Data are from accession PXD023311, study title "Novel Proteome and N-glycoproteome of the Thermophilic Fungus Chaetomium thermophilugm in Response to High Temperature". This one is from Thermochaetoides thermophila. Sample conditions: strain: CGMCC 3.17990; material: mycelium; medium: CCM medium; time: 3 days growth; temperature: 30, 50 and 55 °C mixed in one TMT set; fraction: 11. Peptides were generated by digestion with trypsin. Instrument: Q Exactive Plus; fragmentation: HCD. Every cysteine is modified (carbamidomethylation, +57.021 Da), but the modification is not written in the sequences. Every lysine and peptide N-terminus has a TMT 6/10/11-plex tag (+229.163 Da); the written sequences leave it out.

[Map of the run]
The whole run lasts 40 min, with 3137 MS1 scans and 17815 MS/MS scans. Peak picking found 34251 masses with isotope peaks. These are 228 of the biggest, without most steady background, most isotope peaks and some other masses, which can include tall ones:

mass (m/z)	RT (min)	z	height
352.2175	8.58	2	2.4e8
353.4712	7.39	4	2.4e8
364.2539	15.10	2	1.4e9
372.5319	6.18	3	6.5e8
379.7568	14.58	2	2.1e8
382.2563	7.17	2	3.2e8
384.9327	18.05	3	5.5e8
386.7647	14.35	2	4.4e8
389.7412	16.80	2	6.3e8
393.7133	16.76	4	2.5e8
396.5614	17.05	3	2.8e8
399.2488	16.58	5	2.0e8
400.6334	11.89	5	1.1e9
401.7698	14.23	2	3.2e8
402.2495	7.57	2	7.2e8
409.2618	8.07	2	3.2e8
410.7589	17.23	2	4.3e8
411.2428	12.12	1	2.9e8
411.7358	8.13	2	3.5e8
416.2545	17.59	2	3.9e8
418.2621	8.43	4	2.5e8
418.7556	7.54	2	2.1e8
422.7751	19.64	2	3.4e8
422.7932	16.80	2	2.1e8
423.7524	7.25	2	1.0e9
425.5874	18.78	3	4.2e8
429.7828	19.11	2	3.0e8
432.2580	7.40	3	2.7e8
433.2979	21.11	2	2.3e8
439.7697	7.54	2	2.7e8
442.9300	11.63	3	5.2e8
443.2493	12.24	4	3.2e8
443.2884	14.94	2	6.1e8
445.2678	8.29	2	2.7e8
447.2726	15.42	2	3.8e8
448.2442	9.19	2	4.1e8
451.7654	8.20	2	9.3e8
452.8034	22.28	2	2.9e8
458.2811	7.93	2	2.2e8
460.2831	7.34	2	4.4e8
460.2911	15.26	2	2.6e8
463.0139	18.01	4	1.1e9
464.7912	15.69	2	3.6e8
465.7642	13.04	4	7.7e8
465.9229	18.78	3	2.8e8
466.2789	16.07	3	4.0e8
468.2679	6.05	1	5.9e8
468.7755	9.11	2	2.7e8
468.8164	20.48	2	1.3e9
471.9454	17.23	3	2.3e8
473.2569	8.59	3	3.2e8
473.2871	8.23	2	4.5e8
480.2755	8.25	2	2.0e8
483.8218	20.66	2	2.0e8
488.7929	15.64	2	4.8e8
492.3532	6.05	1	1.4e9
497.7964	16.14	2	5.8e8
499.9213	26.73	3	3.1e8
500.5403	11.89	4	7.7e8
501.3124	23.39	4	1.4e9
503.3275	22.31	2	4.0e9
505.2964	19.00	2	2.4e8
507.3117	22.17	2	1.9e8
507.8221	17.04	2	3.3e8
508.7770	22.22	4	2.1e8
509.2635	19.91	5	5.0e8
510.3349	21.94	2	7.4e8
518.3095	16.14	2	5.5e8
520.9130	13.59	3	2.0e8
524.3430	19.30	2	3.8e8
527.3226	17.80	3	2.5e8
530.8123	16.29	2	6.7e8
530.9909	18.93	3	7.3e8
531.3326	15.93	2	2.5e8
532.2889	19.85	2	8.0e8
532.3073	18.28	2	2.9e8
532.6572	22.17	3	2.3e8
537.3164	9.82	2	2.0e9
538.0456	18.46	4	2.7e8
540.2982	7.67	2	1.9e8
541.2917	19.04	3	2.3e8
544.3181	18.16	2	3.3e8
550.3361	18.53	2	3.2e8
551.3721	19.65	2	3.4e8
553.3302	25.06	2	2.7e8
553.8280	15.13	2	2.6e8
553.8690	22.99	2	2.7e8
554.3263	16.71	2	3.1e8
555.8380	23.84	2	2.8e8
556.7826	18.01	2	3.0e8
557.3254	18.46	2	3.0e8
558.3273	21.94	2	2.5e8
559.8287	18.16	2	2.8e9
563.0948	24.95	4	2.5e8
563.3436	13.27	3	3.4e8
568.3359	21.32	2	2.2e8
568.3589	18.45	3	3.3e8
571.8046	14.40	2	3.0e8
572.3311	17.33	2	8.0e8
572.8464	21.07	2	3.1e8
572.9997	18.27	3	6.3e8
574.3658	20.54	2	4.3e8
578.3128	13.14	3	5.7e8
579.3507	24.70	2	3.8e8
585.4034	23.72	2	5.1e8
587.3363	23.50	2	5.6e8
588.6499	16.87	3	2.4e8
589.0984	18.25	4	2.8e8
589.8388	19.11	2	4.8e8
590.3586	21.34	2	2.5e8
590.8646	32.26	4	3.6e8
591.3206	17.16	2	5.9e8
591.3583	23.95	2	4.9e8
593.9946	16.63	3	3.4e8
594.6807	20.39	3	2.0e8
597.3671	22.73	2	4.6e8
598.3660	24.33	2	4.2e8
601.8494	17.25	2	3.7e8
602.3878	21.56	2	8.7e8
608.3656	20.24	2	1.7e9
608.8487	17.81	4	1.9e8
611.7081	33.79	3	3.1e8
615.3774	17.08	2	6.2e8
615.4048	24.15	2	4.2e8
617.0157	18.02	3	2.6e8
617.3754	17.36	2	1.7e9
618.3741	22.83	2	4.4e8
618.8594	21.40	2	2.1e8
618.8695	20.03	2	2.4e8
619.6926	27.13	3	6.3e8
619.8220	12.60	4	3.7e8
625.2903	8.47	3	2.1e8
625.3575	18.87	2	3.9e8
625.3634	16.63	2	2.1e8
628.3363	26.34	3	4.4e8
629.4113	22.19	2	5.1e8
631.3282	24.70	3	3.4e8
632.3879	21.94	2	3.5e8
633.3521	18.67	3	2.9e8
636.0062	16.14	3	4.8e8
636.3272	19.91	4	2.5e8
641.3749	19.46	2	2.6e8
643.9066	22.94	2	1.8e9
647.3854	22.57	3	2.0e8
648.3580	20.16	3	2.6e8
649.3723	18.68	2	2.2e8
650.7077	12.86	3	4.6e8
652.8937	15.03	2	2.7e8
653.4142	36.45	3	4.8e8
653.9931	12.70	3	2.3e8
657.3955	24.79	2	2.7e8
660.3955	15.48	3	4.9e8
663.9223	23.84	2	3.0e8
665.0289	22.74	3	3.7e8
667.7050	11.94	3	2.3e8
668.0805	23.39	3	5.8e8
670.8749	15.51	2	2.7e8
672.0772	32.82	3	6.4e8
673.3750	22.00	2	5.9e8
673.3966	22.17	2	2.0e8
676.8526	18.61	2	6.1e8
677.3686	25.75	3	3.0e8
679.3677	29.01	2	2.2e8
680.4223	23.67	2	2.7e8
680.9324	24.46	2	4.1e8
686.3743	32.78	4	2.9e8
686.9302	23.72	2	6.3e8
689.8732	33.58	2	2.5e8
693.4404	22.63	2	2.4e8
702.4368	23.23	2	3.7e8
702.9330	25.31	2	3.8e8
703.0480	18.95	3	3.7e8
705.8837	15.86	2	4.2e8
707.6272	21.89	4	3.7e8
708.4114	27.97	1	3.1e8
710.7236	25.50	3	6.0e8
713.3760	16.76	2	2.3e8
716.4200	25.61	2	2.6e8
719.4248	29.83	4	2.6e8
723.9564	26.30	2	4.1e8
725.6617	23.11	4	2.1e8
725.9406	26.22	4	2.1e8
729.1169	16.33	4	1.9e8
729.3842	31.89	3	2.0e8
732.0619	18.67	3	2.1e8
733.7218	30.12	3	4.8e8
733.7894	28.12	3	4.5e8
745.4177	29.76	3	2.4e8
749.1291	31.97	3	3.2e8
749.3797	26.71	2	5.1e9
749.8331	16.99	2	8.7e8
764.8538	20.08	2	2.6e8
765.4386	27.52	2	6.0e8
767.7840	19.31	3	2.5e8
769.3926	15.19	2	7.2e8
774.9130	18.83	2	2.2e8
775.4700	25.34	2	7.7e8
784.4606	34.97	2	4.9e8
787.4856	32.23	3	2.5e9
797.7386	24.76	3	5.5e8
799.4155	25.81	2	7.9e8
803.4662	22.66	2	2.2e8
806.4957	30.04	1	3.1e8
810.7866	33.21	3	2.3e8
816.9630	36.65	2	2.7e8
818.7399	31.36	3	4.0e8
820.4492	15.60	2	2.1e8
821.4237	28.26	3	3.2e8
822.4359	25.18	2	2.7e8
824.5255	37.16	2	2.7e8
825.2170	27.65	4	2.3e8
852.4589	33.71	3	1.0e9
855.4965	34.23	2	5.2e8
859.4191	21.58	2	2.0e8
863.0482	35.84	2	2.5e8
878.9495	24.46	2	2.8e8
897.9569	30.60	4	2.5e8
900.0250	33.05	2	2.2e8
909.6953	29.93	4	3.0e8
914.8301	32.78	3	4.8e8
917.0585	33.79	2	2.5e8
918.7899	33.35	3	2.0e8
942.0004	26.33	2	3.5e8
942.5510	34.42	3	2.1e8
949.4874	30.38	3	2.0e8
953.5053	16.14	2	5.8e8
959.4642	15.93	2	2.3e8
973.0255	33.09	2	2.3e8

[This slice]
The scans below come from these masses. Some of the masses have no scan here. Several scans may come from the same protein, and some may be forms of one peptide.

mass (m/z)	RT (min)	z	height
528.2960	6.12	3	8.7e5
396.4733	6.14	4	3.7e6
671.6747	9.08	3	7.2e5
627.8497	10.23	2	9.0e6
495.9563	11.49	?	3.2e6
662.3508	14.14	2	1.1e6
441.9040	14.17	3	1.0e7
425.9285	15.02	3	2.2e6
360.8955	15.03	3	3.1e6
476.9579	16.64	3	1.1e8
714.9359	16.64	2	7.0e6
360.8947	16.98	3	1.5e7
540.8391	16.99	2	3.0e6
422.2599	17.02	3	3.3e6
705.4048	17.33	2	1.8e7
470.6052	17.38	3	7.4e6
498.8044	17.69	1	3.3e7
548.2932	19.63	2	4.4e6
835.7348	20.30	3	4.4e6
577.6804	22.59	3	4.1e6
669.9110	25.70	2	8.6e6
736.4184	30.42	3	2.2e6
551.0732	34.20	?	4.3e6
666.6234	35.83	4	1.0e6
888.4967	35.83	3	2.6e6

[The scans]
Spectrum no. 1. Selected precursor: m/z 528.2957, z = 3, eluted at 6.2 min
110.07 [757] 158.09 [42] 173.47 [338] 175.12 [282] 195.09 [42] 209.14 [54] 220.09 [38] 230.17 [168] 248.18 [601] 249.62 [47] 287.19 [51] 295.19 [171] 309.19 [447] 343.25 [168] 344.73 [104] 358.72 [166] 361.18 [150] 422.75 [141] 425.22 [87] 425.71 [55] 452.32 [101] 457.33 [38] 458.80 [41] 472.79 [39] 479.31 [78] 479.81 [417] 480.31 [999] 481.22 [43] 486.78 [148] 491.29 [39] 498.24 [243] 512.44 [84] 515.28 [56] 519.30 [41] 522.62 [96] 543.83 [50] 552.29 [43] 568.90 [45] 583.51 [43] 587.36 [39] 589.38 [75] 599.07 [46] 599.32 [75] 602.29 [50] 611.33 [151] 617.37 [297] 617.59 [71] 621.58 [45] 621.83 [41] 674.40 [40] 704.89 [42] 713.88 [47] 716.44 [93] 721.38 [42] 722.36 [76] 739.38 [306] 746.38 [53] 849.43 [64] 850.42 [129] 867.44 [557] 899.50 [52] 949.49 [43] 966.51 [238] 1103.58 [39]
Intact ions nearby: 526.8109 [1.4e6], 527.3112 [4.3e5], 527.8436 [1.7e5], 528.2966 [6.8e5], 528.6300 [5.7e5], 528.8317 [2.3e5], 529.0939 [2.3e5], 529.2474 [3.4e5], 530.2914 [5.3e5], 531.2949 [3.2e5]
Potential peptides: {"LHHVQQLHGER": "confident, 99%"}
Interpreted peaks: 110.07: immonium H, 158.09: y1-NH3, 175.12: y1, 195.09: int HG, 230.17: cleaved tag, 249.62: y4++, 309.19: b3++, 343.25: b1, 358.72: b4++, 361.18: y3, 422.75: b5++, 425.22: y7-H2O++, 425.71: y7-NH3++, 452.32: a2, 480.31: b2, 481.22: y4-NH3, 486.78: b6++, 498.24: y4, 522.62: precursor-NH3+++, 552.29: y9++, 589.38: a3, 611.33: y5, 617.37: b3, 704.89: b10++, 716.44: b4, 721.38: y6-H2O, 722.36: y6-NH3, 739.38: y6, 849.43: y7-H2O, 850.42: y7-NH3, 867.44: y7, 949.49: y8-NH3, 966.51: y8

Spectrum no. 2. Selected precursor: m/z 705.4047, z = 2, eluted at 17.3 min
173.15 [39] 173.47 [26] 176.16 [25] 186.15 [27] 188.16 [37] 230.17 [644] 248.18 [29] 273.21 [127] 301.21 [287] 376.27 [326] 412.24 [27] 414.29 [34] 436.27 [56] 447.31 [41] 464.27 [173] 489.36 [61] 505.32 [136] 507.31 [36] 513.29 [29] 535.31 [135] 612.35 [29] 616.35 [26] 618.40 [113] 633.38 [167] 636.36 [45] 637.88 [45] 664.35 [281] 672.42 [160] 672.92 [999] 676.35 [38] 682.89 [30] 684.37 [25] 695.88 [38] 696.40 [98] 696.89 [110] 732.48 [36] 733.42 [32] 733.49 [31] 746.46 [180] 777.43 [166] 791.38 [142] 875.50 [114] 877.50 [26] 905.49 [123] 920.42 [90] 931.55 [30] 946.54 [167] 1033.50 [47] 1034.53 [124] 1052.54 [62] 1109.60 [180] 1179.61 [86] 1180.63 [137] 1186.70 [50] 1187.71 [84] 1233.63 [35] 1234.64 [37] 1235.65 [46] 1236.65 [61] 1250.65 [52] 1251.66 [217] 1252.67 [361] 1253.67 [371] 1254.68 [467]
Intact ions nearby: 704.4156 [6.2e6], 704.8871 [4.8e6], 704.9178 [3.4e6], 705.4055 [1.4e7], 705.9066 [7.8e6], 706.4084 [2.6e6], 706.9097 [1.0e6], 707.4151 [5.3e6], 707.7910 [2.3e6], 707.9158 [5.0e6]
Potential peptides: {"AYAELQEK": "confident, 99%"}
Interpreted peaks: 230.17: cleaved tag, 273.21: a1, 301.21: b1, 376.27: y1, 436.27: a2, 464.27: b2, 505.32: y2, 507.31: a3, 535.31: b3, 616.35: y3-NH3, 633.38: y3, 636.36: a4, 664.35: b4, 696.40: precursor-H2O++, 696.89: precursor-NH3++, 746.46: y4, 777.43: b5, 875.50: y5, 877.50: a6, 905.49: b6, 946.54: y6, 1034.53: b7, 1109.60: y7

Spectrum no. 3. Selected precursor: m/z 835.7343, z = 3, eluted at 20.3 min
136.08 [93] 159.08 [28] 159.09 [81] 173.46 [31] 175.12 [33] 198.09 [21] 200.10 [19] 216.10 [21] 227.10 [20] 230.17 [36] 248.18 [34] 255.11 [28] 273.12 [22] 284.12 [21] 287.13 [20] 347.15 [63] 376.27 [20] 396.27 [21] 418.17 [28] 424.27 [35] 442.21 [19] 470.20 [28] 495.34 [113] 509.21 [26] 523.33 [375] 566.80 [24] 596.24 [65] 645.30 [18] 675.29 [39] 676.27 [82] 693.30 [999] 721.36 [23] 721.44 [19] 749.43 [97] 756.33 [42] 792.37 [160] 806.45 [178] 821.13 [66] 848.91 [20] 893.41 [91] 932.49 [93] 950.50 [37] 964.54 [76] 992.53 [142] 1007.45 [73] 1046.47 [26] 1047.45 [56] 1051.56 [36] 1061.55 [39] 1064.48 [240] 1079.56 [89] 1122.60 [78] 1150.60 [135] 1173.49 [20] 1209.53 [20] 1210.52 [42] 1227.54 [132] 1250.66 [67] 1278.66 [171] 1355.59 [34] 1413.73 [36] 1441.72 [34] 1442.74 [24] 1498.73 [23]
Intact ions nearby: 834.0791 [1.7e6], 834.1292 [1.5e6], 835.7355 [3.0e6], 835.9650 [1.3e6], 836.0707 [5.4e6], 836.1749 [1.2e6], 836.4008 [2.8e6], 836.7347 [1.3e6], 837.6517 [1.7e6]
Potential peptides: unidentified

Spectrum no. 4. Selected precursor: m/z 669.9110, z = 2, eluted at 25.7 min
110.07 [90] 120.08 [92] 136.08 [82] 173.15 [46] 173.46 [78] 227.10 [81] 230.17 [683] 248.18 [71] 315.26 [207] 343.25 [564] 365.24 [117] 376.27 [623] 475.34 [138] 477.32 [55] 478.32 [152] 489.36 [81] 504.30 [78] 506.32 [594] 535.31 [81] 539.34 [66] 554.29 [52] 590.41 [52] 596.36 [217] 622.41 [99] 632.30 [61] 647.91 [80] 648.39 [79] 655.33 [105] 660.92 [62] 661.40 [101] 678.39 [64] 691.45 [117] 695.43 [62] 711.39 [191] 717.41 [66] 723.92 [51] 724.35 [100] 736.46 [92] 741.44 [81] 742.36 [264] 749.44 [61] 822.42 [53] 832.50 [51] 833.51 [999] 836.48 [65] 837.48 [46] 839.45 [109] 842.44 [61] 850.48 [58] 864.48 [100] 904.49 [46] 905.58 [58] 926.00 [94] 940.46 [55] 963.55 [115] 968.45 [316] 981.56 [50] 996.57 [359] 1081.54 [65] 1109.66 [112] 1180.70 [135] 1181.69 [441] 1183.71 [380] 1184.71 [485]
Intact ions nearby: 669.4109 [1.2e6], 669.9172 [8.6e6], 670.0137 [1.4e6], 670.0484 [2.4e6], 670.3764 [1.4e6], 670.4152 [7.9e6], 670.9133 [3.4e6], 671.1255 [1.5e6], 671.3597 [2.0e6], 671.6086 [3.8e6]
Potential peptides: {"LYPNFVK": "confident, 99%"}
Interpreted peaks: 120.08: immonium F, 136.08: immonium Y, 230.17: cleaved tag, 315.26: a1, 343.25: b1, 376.27: y1, 475.34: y2, 478.32: a2, 506.32: b2, 622.41: y3, 661.40: precursor-NH3++, 717.41: b4, 736.46: y4, 833.51: y5, 836.48: a5, 864.48: b5, 963.55: b6, 996.57: y6
Likely also present: GFTITTLK (2+), giving 489.36: y2, 535.31: b3, 590.41: y3, 648.39: b4, 691.45: y4, 749.44: b5, 850.48: b6, 905.58: y6

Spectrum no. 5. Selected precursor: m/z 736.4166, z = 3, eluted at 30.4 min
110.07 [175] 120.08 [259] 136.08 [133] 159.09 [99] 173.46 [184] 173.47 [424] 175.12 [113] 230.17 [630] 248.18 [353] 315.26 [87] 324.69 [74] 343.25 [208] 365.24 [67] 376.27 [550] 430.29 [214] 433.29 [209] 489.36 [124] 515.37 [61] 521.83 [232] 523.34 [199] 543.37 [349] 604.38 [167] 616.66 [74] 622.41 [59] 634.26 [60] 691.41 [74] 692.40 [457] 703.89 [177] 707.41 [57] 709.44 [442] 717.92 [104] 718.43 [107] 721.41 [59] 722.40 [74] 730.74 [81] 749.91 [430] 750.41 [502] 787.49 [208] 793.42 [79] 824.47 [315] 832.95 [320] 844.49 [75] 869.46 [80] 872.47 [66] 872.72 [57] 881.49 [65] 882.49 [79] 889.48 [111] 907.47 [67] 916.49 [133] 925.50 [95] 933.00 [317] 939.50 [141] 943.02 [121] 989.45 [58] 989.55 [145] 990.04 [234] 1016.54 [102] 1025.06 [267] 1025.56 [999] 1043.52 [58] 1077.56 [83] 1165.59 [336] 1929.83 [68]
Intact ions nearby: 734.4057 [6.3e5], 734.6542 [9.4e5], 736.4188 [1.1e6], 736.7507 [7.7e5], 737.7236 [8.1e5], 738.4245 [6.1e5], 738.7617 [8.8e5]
Potential peptides: {"LSIPFVRPEDDSVFK": "confident, 99%"}
Interpreted peaks: 120.08: immonium F, 230.17: cleaved tag, 315.26: a1, 343.25: b1, 376.27: y1, 430.29: b2, 515.37: a3, 521.83: b7++, 523.34: y2, 543.37: b3, 622.41: y3, 692.40: b10++, 709.44: y4, 730.74: precursor-NH3+++, 749.91: b11++, 750.41: b11++ iso1, 787.49: b5, 793.42: b12++, 824.47: y5, 832.95: y12++, 889.48: y13++, 916.49: b14++, 933.00: y14++, 939.50: y6, 1165.59: y8

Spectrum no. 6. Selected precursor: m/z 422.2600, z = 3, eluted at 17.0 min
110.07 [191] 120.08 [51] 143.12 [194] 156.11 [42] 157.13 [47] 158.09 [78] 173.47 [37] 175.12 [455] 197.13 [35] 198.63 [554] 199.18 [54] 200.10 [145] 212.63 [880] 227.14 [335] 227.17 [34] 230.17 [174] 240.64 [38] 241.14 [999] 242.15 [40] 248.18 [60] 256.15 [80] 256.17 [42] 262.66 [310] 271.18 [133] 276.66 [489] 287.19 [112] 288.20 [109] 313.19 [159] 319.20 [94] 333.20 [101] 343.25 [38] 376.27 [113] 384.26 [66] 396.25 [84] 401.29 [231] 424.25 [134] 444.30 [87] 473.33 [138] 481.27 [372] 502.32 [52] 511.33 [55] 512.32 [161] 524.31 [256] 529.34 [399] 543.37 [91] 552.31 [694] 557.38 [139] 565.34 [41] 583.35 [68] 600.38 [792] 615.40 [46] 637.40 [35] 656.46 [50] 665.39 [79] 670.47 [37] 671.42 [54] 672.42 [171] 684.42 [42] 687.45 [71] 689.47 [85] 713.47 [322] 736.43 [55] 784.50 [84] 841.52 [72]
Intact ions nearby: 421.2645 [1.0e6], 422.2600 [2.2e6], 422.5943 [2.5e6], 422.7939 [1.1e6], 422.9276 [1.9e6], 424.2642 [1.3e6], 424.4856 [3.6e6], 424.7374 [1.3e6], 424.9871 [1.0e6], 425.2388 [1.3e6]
Potential peptides: {"GHGALAQLIR": "confident, 99%"}
Interpreted peaks: 110.07: immonium H, 158.09: y1-NH3, 175.12: y1, 199.18: int LI-CO, 200.10: int AQ, 212.63: b2++, 227.17: int LI, 230.17: cleaved tag, 241.14: b3++, 242.15: int QL, 271.18: y2-NH3, 276.66: b4++, 287.19: b1, 288.20: y2, 313.19: int LAQ, 333.20: b5++, 384.26: y3-NH3, 396.25: a2, 401.29: y3, 424.25: b2, 481.27: b3, 511.33: y4-H2O, 512.32: y4-NH3, 524.31: a4, 529.34: y4, 552.31: b4, 583.35: y5-NH3, 600.38: y5, 637.40: a5, 665.39: b5, 713.47: y6, 736.43: b6, 784.50: y7, 841.52: y8

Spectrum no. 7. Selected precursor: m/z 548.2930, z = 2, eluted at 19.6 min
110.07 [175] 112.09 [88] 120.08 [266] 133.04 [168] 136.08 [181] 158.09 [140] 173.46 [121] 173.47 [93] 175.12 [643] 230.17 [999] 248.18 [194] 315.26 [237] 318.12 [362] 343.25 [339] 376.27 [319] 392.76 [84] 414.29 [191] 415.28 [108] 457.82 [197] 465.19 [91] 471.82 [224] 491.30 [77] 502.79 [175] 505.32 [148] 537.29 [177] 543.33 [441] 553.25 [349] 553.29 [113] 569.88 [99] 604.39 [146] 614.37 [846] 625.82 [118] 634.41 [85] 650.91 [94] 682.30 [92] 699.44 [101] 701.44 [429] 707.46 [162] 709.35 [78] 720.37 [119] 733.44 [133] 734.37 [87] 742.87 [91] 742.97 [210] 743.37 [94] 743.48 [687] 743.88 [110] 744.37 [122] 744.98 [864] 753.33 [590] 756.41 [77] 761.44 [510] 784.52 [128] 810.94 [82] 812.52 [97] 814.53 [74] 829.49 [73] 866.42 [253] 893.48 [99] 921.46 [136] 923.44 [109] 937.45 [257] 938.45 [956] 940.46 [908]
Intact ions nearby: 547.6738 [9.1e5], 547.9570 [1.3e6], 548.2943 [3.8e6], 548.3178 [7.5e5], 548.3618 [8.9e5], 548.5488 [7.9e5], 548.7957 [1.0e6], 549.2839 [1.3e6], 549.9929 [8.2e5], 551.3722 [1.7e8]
Potential peptides: {"IAEAFCR": "confident, 99%"}
Interpreted peaks: 112.09: immonium R-NH3, 120.08: immonium F, 133.04: immonium C(cam), 158.09: y1-NH3, 175.12: y1, 230.17: cleaved tag, 315.26: a1, 318.12: y2-NH3, 343.25: b1, 414.29: b2, 465.19: y3-NH3, 543.33: b3, 553.25: y4, 614.37: b4, 682.30: y5, 733.44: a5, 753.33: y6, 761.44: b5, 893.48: a6, 921.46: b6

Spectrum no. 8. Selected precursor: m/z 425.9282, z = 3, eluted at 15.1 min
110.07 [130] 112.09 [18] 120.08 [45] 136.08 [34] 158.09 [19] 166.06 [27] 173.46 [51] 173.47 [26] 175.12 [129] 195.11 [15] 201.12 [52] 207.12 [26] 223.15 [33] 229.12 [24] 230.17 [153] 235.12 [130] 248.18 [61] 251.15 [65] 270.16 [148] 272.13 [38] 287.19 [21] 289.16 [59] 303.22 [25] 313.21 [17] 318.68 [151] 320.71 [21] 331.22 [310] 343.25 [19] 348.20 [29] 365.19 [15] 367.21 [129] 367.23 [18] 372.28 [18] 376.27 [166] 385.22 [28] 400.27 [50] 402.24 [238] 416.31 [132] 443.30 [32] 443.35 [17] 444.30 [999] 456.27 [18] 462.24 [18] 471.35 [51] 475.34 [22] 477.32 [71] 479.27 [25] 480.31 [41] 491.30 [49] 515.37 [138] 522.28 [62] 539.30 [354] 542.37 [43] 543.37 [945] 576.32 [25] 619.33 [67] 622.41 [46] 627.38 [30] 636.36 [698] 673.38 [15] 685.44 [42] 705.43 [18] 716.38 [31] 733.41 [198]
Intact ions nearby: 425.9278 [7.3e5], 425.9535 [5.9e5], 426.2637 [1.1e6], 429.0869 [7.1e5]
Potential peptides: {"TLVPPHLNR": "confident, 99%"}
Interpreted peaks: 110.07: immonium H, 112.09: immonium R-NH3, 158.09: y1-NH3, 175.12: y1, 195.11: int PP, 207.12: int PH-CO, 223.15: int HL-CO, 230.17: cleaved tag, 235.12: int PH, 251.15: int HL, 270.16: y4++, 272.13: y2-NH3, 289.16: y2, 303.22: a1, 318.68: y5++, 331.22: b1, 348.20: int PHL, 365.19: int HLN, 367.21: y6++, 385.22: y3-NH3, 402.24: y3, 416.31: a2, 444.30: b2, 462.24: int PHLN, 515.37: a3, 522.28: y4-NH3, 539.30: y4, 543.37: b3, 619.33: y5-NH3, 622.41: b4-H2O, 636.36: y5, 716.38: y6-NH3, 733.41: y6

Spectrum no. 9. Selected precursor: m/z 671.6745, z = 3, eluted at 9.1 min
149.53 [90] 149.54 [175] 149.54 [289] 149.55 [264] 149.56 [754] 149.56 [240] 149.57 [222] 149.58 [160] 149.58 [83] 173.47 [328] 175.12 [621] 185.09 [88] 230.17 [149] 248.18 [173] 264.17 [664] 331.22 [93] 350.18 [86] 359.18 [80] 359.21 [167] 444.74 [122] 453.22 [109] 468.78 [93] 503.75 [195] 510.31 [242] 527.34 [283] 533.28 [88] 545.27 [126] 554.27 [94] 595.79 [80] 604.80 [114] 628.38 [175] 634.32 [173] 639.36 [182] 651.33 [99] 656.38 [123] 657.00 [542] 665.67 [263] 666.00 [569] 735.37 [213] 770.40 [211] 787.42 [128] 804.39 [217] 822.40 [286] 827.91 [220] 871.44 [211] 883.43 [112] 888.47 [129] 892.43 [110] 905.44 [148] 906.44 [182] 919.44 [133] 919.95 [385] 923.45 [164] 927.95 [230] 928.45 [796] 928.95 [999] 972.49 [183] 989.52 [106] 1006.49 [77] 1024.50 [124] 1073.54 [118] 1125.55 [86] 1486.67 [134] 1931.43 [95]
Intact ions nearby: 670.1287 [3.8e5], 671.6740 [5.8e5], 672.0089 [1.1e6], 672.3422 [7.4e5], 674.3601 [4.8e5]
Potential peptides: {"ESSTTSTTTTMEPVRR": "confident, 99%"}
Interpreted peaks: 175.12: y1, 230.17: cleaved tag, 264.17: y4++, 331.22: y2, 359.21: b1, 444.74: y7++, 510.31: y4-NH3, 527.34: y4, 533.28: b3, 634.32: b4, 639.36: y5-NH3, 656.38: y5, 665.67: precursor-H2O+++, 666.00: precursor-NH3+++, 735.37: b5, 770.40: y6-NH3, 787.42: y6, 804.39: b6-H2O, 822.40: b6, 827.91: y15++, 871.44: y7-NH3, 888.47: y7, 905.44: b7-H2O, 919.95: b15++, 923.45: b7, 972.49: y8-NH3, 989.52: y8, 1006.49: b8-H2O, 1024.50: b8, 1073.54: y9-NH3, 1125.55: b9, 1486.67: b12

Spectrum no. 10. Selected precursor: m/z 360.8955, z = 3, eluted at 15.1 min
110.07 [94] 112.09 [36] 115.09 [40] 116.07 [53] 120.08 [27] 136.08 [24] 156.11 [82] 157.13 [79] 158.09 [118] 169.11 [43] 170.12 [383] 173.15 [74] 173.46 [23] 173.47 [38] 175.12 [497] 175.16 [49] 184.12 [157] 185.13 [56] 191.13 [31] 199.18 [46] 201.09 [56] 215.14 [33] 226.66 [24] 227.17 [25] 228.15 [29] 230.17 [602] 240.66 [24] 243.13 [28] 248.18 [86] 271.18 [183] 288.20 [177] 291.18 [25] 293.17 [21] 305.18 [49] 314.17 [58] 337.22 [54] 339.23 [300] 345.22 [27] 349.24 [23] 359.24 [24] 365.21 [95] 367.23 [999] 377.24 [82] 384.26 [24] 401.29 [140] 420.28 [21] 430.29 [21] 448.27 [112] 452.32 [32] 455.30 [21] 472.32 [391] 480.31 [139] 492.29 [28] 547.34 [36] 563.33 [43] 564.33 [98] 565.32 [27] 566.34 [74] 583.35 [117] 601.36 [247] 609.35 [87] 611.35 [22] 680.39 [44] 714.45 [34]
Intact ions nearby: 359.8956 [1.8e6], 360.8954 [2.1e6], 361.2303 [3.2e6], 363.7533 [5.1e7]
Potential peptides: {"HLEAIIR": "confident, 99%"}
Interpreted peaks: 110.07: immonium H, 112.09: immonium R-NH3, 157.13: int AI-CO, 158.09: y1-NH3, 175.12: y1, 184.12: b1++, 185.13: int AI, 199.18: int II-CO, 201.09: int EA, 215.14: int LE-CO, 227.17: int II, 228.15: y4-NH3++, 230.17: cleaved tag, 240.66: b2++, 243.13: int LE, 271.18: y2-NH3, 288.20: y2, 305.18: b3++, 314.17: int LEA, 339.23: a1, 367.23: b1, 384.26: y3-NH3, 401.29: y3, 452.32: a2, 455.30: y4-NH3, 472.32: y4, 480.31: b2, 583.35: y5-H2O, 601.36: y5, 609.35: b3, 680.39: b4, 714.45: y6

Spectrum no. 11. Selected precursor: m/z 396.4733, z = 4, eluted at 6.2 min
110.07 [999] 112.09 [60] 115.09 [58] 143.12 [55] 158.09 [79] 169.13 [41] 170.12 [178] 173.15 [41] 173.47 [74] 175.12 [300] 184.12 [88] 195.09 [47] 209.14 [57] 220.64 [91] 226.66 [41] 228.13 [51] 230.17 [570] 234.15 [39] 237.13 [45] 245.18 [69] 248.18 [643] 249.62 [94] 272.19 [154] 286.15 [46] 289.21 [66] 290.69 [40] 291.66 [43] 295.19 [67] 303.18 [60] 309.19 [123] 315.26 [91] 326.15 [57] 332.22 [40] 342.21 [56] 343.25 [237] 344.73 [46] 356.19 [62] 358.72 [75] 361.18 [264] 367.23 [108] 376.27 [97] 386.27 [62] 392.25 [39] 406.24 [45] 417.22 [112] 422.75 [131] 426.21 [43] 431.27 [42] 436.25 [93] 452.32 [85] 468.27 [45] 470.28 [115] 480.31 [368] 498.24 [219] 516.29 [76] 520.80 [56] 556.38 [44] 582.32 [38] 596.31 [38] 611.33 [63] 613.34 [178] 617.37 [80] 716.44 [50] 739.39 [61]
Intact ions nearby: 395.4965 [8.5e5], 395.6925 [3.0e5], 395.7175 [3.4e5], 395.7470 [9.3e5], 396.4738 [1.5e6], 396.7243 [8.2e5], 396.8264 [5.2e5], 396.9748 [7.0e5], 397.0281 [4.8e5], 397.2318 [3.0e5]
The same neutral mass as scan 1, at another charge and at about the same time. Shared peaks include that scan's b4++, b5++, y1, y3, y4, y4++, y5 and y6.
Potential peptides: {"LHHVQQLHGER": "confident, 99%"}
Interpreted peaks: 110.07: immonium H, 112.09: immonium R-NH3, 158.09: y1-NH3, 175.12: y1, 195.09: int HG, 209.14: int HV-CO, 228.13: int VQ, 230.17: cleaved tag, 237.13: int HV, 249.62: y4++, 286.15: y2-H2O, 309.19: b3++, 315.26: a1, 343.25: b1, 358.72: b4++, 361.18: y3, 422.75: b5++, 452.32: a2, 480.31: b2, 498.24: y4, 611.33: y5, 617.37: b3, 716.44: b4, 739.39: y6

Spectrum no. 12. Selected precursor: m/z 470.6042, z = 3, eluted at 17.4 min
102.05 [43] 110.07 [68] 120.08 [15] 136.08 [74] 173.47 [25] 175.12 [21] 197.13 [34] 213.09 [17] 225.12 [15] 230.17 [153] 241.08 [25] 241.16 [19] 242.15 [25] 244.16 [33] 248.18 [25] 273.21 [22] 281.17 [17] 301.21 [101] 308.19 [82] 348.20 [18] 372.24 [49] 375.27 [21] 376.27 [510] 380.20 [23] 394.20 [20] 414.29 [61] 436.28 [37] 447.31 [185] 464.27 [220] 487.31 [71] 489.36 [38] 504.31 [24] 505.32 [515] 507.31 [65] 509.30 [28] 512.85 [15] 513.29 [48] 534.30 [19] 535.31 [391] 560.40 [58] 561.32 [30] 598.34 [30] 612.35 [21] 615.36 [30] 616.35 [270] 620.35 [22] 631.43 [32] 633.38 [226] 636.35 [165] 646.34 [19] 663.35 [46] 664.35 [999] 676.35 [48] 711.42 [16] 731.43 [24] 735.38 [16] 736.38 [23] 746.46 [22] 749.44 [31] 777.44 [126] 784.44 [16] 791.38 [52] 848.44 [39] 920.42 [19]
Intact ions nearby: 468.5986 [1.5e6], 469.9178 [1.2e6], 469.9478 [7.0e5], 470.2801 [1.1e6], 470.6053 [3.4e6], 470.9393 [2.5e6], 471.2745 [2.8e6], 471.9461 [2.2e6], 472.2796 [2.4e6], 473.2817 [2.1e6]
Same neutral mass as scan 2, at another charge and at about the same time. The peaks in common include that scan's b2, b3, b4, b5, y1, y2, y3 and y4.
Potential peptides: {"AYAELQEK": "confident, 99%"}
Interpreted peaks: 102.05: immonium E, 136.08: immonium Y, 230.17: cleaved tag, 242.15: int LQ, 244.16: y2-H2O++, 273.21: a1, 301.21: b1, 308.19: y3-H2O++, 376.27: y1, 436.28: a2, 464.27: b2, 487.31: y2-H2O, 505.32: y2, 507.31: a3, 535.31: b3, 615.36: y3-H2O, 616.35: y3-NH3, 633.38: y3, 636.35: a4, 646.34: b4-H2O, 664.35: b4, 746.46: y4, 749.44: a5, 777.44: b5

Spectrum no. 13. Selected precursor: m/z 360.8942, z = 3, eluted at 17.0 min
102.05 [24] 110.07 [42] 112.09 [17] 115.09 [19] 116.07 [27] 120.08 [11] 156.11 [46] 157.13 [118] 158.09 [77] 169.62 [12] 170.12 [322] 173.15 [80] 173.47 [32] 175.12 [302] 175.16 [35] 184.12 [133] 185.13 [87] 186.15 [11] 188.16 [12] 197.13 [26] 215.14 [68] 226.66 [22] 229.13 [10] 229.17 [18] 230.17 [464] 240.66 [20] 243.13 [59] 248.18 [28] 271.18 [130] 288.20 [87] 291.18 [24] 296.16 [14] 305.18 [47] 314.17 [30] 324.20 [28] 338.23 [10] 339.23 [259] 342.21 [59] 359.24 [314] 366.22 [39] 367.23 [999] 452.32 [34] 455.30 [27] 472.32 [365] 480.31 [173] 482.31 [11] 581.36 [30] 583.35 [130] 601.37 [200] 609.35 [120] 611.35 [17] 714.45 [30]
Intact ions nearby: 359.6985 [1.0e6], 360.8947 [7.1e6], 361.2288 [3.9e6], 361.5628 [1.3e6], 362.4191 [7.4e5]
Same precursor as scan 10, but 2 min later. Shared peaks include scan 10's b2++, b3, b3++, y1, y2, y4, y5 and y6.
Potential peptides: {"HLEAIIR": "probable, 85%", "HLEIAIR": "unlikely, 10%"}
Interpreted peaks, assuming the first: 102.05: immonium E, 110.07: immonium H, 112.09: immonium R-NH3, 157.13: int AI-CO, 158.09: y1-NH3, 175.12: y1, 184.12: b1++, 185.13: int AI, 215.14: int LE-CO, 230.17: cleaved tag, 240.66: b2++, 243.13: int LE, 271.18: y2-NH3, 288.20: y2, 296.16: int LEA-H2O, 305.18: b3++, 314.17: int LEA, 339.23: a1, 367.23: b1, 452.32: a2, 455.30: y4-NH3, 472.32: y4, 480.31: b2, 581.36: a3, 583.35: y5-H2O, 601.37: y5, 609.35: b3, 714.45: y6

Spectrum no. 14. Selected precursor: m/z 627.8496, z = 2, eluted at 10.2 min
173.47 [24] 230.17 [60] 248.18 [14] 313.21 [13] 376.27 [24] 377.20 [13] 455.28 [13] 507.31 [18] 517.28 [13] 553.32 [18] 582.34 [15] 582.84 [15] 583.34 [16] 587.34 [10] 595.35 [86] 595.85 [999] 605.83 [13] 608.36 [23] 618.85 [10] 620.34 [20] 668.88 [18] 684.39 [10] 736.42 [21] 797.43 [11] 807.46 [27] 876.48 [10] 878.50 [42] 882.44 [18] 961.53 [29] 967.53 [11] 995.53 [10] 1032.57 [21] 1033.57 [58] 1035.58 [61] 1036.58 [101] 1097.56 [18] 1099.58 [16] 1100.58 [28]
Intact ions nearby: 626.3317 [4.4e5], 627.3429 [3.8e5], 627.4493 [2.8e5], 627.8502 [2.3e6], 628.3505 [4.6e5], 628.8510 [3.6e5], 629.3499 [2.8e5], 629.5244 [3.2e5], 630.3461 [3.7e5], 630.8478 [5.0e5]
Potential peptides: {"M(+15.99)AAQTMK": "probable, 90%"}
Interpreted peaks: 230.17: cleaved tag, 376.27: y1, 377.20: b1, 455.28: b3-CH4SO, 507.31: y2, 583.34: b4-CH4SO, 595.85: precursor-CH4SO++, 608.36: y3, 684.39: b5-CH4SO, 736.42: y4, 807.46: y5, 878.50: y6

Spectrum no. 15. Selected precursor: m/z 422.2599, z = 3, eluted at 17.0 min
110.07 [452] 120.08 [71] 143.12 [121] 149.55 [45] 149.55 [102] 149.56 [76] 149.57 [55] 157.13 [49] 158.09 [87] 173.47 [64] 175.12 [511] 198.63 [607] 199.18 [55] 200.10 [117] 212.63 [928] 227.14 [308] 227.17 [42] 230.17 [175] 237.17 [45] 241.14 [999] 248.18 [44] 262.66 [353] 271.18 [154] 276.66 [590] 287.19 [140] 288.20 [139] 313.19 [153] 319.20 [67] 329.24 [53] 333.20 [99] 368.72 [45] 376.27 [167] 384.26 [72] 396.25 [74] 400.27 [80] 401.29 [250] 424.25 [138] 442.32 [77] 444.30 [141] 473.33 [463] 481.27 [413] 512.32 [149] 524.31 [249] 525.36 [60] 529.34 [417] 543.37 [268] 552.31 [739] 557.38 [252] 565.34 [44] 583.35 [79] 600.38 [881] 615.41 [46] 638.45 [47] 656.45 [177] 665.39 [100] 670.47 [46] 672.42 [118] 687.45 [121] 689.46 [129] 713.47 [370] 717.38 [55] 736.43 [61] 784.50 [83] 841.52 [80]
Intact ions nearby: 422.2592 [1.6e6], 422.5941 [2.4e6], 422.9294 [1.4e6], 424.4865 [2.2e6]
Same precursor as scan 6 and at about the same time. The peaks in common include scan 6's y1, y2, y3, y4, y5, y6, y7 and y8.
Potential peptides: {"GHGALAQLIR": "confident, 99%"}
Interpreted peaks: 110.07: immonium H, 158.09: y1-NH3, 175.12: y1, 199.18: int LI-CO, 200.10: int AQ, 212.63: b2++, 227.17: int LI, 230.17: cleaved tag, 241.14: b3++, 271.18: y2-NH3, 276.66: b4++, 287.19: b1, 288.20: y2, 313.19: int LAQ, 333.20: b5++, 368.72: b6++, 384.26: y3-NH3, 396.25: a2, 401.29: y3, 424.25: b2, 481.27: b3, 512.32: y4-NH3, 524.31: a4, 529.34: y4, 552.31: b4, 583.35: y5-NH3, 600.38: y5, 665.39: b5, 713.47: y6, 736.43: b6, 784.50: y7, 841.52: y8

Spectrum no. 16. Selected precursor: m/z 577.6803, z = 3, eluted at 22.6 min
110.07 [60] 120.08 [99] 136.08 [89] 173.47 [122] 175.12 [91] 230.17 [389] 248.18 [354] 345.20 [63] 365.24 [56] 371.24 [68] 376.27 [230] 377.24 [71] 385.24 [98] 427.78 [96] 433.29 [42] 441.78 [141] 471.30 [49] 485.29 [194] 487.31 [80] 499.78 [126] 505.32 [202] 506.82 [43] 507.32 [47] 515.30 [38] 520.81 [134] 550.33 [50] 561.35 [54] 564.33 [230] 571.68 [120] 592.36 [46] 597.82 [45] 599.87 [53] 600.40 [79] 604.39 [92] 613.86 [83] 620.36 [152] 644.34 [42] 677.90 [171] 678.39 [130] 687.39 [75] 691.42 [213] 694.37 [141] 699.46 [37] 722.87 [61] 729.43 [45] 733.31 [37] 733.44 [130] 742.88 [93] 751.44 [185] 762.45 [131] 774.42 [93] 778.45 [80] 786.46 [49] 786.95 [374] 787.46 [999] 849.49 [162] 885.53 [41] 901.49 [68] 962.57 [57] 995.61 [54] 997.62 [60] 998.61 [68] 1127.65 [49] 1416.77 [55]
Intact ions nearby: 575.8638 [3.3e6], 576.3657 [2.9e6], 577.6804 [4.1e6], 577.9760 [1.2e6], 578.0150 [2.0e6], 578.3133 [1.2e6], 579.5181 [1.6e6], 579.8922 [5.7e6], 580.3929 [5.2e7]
Potential peptides: none found

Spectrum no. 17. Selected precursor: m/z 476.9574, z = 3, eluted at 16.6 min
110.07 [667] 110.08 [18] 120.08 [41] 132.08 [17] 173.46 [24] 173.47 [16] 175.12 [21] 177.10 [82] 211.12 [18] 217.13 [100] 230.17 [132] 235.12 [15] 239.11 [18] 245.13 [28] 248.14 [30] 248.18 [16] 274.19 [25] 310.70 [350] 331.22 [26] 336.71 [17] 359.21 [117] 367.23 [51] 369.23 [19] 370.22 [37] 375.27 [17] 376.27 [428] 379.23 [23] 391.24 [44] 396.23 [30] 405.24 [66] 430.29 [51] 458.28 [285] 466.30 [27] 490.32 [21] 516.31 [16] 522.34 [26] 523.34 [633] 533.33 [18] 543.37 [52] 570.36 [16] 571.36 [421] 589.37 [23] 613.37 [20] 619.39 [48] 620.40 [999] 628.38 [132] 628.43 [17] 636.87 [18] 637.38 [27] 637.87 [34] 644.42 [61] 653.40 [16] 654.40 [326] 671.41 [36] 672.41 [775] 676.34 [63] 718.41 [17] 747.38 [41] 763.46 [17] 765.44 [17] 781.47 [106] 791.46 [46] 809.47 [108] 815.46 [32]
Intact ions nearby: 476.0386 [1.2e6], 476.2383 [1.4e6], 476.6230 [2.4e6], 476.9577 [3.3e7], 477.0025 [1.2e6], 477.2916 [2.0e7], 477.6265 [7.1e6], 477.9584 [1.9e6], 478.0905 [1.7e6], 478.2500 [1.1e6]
Potential peptides: {"EVITHPFK": "confident, 99%"}
Interpreted peaks: 110.07: immonium H, 120.08: immonium F, 211.12: int TH-CO, 217.13: int PF-CO, 230.17: cleaved tag, 235.12: int HP, 239.11: int TH, 245.13: int PF, 310.70: y3++, 331.22: a1, 359.21: b1, 376.27: y1, 379.23: y4++, 396.23: b5-H2O++, 405.24: b5++, 430.29: a2, 458.28: b2, 523.34: y2, 543.37: a3, 571.36: b3, 620.40: y3, 644.42: a4, 654.40: b4-H2O, 672.41: b4, 781.47: a5, 791.46: b5-H2O, 809.47: b5

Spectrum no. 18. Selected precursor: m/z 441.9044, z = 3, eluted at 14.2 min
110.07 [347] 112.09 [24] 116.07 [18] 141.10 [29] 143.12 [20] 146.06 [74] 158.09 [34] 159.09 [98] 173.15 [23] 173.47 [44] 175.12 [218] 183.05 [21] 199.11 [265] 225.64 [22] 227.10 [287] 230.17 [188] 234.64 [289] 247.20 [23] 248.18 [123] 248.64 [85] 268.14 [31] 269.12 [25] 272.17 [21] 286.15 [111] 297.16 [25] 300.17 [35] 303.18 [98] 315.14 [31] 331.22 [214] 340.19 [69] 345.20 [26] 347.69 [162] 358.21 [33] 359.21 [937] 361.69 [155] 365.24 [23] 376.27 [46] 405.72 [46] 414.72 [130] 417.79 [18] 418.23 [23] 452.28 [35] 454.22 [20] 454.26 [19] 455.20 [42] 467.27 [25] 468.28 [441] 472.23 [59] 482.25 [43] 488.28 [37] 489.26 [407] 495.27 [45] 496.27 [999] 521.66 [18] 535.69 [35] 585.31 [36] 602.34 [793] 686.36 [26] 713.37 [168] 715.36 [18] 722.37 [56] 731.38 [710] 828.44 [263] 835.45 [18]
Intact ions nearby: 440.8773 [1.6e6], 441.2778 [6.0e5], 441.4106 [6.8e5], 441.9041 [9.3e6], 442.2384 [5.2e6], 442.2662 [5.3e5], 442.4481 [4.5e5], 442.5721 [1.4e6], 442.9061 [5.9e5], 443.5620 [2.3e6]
Potential peptides: {"EHPELWQR": "confident, 99%"}
Interpreted peaks: 110.07: immonium H, 112.09: immonium R-NH3, 158.09: y1-NH3, 159.09: immonium W, 175.12: y1, 199.11: int PE-CO, 227.10: int PE, 230.17: cleaved tag, 248.64: b2++, 272.17: int LW-CO, 286.15: y2-NH3, 297.16: b3++, 300.17: int LW, 303.18: y2, 315.14: int WQ, 331.22: a1, 340.19: int PEL, 359.21: b1, 361.69: b4++, 405.72: y6-H2O++, 414.72: y6++, 418.23: b5++, 468.28: a2, 472.23: y3-NH3, 489.26: y3, 496.27: b2, 585.31: y4-NH3, 602.34: y4, 713.37: y5-H2O, 722.37: b4, 731.38: y5, 828.44: y6, 835.45: b5

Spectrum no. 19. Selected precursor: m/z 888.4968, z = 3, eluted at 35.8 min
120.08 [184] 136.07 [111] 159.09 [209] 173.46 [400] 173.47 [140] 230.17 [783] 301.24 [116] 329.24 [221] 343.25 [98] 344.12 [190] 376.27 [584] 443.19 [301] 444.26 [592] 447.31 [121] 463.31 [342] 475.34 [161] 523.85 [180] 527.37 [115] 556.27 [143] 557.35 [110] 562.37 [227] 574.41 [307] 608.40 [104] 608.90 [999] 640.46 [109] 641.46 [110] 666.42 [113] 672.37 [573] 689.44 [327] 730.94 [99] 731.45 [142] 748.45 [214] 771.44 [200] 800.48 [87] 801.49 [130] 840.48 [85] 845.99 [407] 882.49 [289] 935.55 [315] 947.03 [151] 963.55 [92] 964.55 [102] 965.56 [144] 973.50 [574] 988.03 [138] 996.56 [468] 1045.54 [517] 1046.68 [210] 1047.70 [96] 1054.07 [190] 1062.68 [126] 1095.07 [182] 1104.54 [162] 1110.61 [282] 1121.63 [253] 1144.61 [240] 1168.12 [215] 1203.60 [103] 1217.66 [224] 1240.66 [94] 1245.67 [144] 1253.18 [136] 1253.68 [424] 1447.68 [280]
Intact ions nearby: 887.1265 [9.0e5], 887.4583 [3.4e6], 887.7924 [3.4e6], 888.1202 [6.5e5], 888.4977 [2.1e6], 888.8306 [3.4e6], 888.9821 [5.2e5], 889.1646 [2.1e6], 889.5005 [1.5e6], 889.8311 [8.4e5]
Potential peptides: {"VDIDVSDMVEDAVKDVVK": "confident, 99%"}
Interpreted peaks: 230.17: cleaved tag, 301.24: a1, 329.24: b1, 376.27: y1, 444.26: b2, 475.34: y2, 523.85: y5++, 557.35: b3, 574.41: y3, 608.90: y7++, 666.42: y8++, 672.37: b4, 689.44: y4, 730.94: y9++, 771.44: b5, 845.99: y11++, 882.49: precursor-H2O+++, 947.03: y13++, 973.50: b7, 988.03: b14++, 996.56: y14++, 1045.54: b15++, 1054.07: y15++, 1095.07: b16++, 1104.54: b8, 1110.61: y16++, 1144.61: b17++, 1168.12: y17++, 1203.60: b9, 1447.68: b11
Likely also present: LIAICYFEQENDWWVSK (3+), giving 463.31: y2, 527.37: b3, 562.37: y3, 640.46: b4, 748.45: y4, 800.48: b5, 963.55: b6

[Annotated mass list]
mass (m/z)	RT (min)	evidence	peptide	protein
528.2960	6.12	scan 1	LHHVQQLHGER	Ubiquitin carboxyl-terminal hydrolase 19 (G0S547)
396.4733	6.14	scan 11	LHHVQQLHGER	Ubiquitin carboxyl-terminal hydrolase 19 (G0S547)
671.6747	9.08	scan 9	ESSTTSTTTTMEPVRR	Ubiquitin carboxyl-terminal hydrolase 19 (G0S547)
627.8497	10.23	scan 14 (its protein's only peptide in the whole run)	M(+15.99)AAQTMK	Pyrroline-5-carboxylate reductase (G0SHE9) (rests on one peptide)
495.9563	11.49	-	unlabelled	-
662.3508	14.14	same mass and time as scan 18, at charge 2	EHPELWQR	tRNA ligase (G0S6G2)
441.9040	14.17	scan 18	EHPELWQR	tRNA ligase (G0S6G2)
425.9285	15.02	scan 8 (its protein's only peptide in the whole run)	TLVPPHLNR	RBR-type E3 ubiquitin transferase (G0RZY2) (rests on one peptide)
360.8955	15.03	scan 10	HLEAIIR	DNA replication licensing factor MCM2 (G0SEB9)
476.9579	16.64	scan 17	EVITHPFK	Integral membrane protein (G0SFL8)
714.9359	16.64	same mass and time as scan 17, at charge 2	EVITHPFK	Integral membrane protein (G0SFL8)
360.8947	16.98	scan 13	HLEAIIR	DNA replication licensing factor MCM2 (G0SEB9)
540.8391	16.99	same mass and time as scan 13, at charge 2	HLEAIIR	DNA replication licensing factor MCM2 (G0SEB9)
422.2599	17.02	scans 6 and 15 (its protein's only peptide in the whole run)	GHGALAQLIR	Cation efflux protein transmembrane domain-containing protein (G0S0J5) (rests on one peptide)
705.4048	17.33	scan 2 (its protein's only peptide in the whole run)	AYAELQEK	DJ-1/PfpI domain-containing protein (G0S5K2) (rests on one peptide)
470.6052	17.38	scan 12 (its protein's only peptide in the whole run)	AYAELQEK	DJ-1/PfpI domain-containing protein (G0S5K2) (rests on one peptide)
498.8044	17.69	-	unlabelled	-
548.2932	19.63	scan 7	IAEAFCR	DNA replication licensing factor MCM2 (G0SEB9)
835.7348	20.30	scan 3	unlabelled	-
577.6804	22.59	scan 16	unlabelled	-
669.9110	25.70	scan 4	LYPNFVK	tRNA ligase (G0S6G2)
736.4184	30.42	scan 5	LSIPFVRPEDDSVFK	Ubiquitin carboxyl-terminal hydrolase 19 (G0S547)
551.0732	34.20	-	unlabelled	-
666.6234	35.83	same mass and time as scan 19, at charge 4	VDIDVSDMVEDAVKDVVK	Integral membrane protein (G0SFL8)
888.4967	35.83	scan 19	VDIDVSDMVEDAVKDVVK	Integral membrane protein (G0SFL8)

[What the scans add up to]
- Scans 1, 5, 9 and 11: 3 peptides of Ubiquitin carboxyl-terminal hydrolase 19 (CTHT_0024060, G0S547, Chaetomium thermophilum). These scans cover residues 23-33, 350-364 and 467-482 of its 649 residues.
- Scans 4 and 18: 2 peptides of tRNA ligase (CTHT_0034810, G0S6G2, Chaetomium thermophilum). These scans cover residues 592-598 and 713-720 of its 846 residues.
- Scans 7, 10 and 13: 2 peptides of DNA replication licensing factor MCM2 (CTHT_0063200, G0SEB9, Chaetomium thermophilum). These scans cover residues 809-822 of its 893 residues.
- Scans 17 and 19: 2 peptides of Integral membrane protein (CTHT_0071310, G0SFL8, Chaetomium thermophilum). These scans cover residues 5-22 and 56-63 of its 359 residues.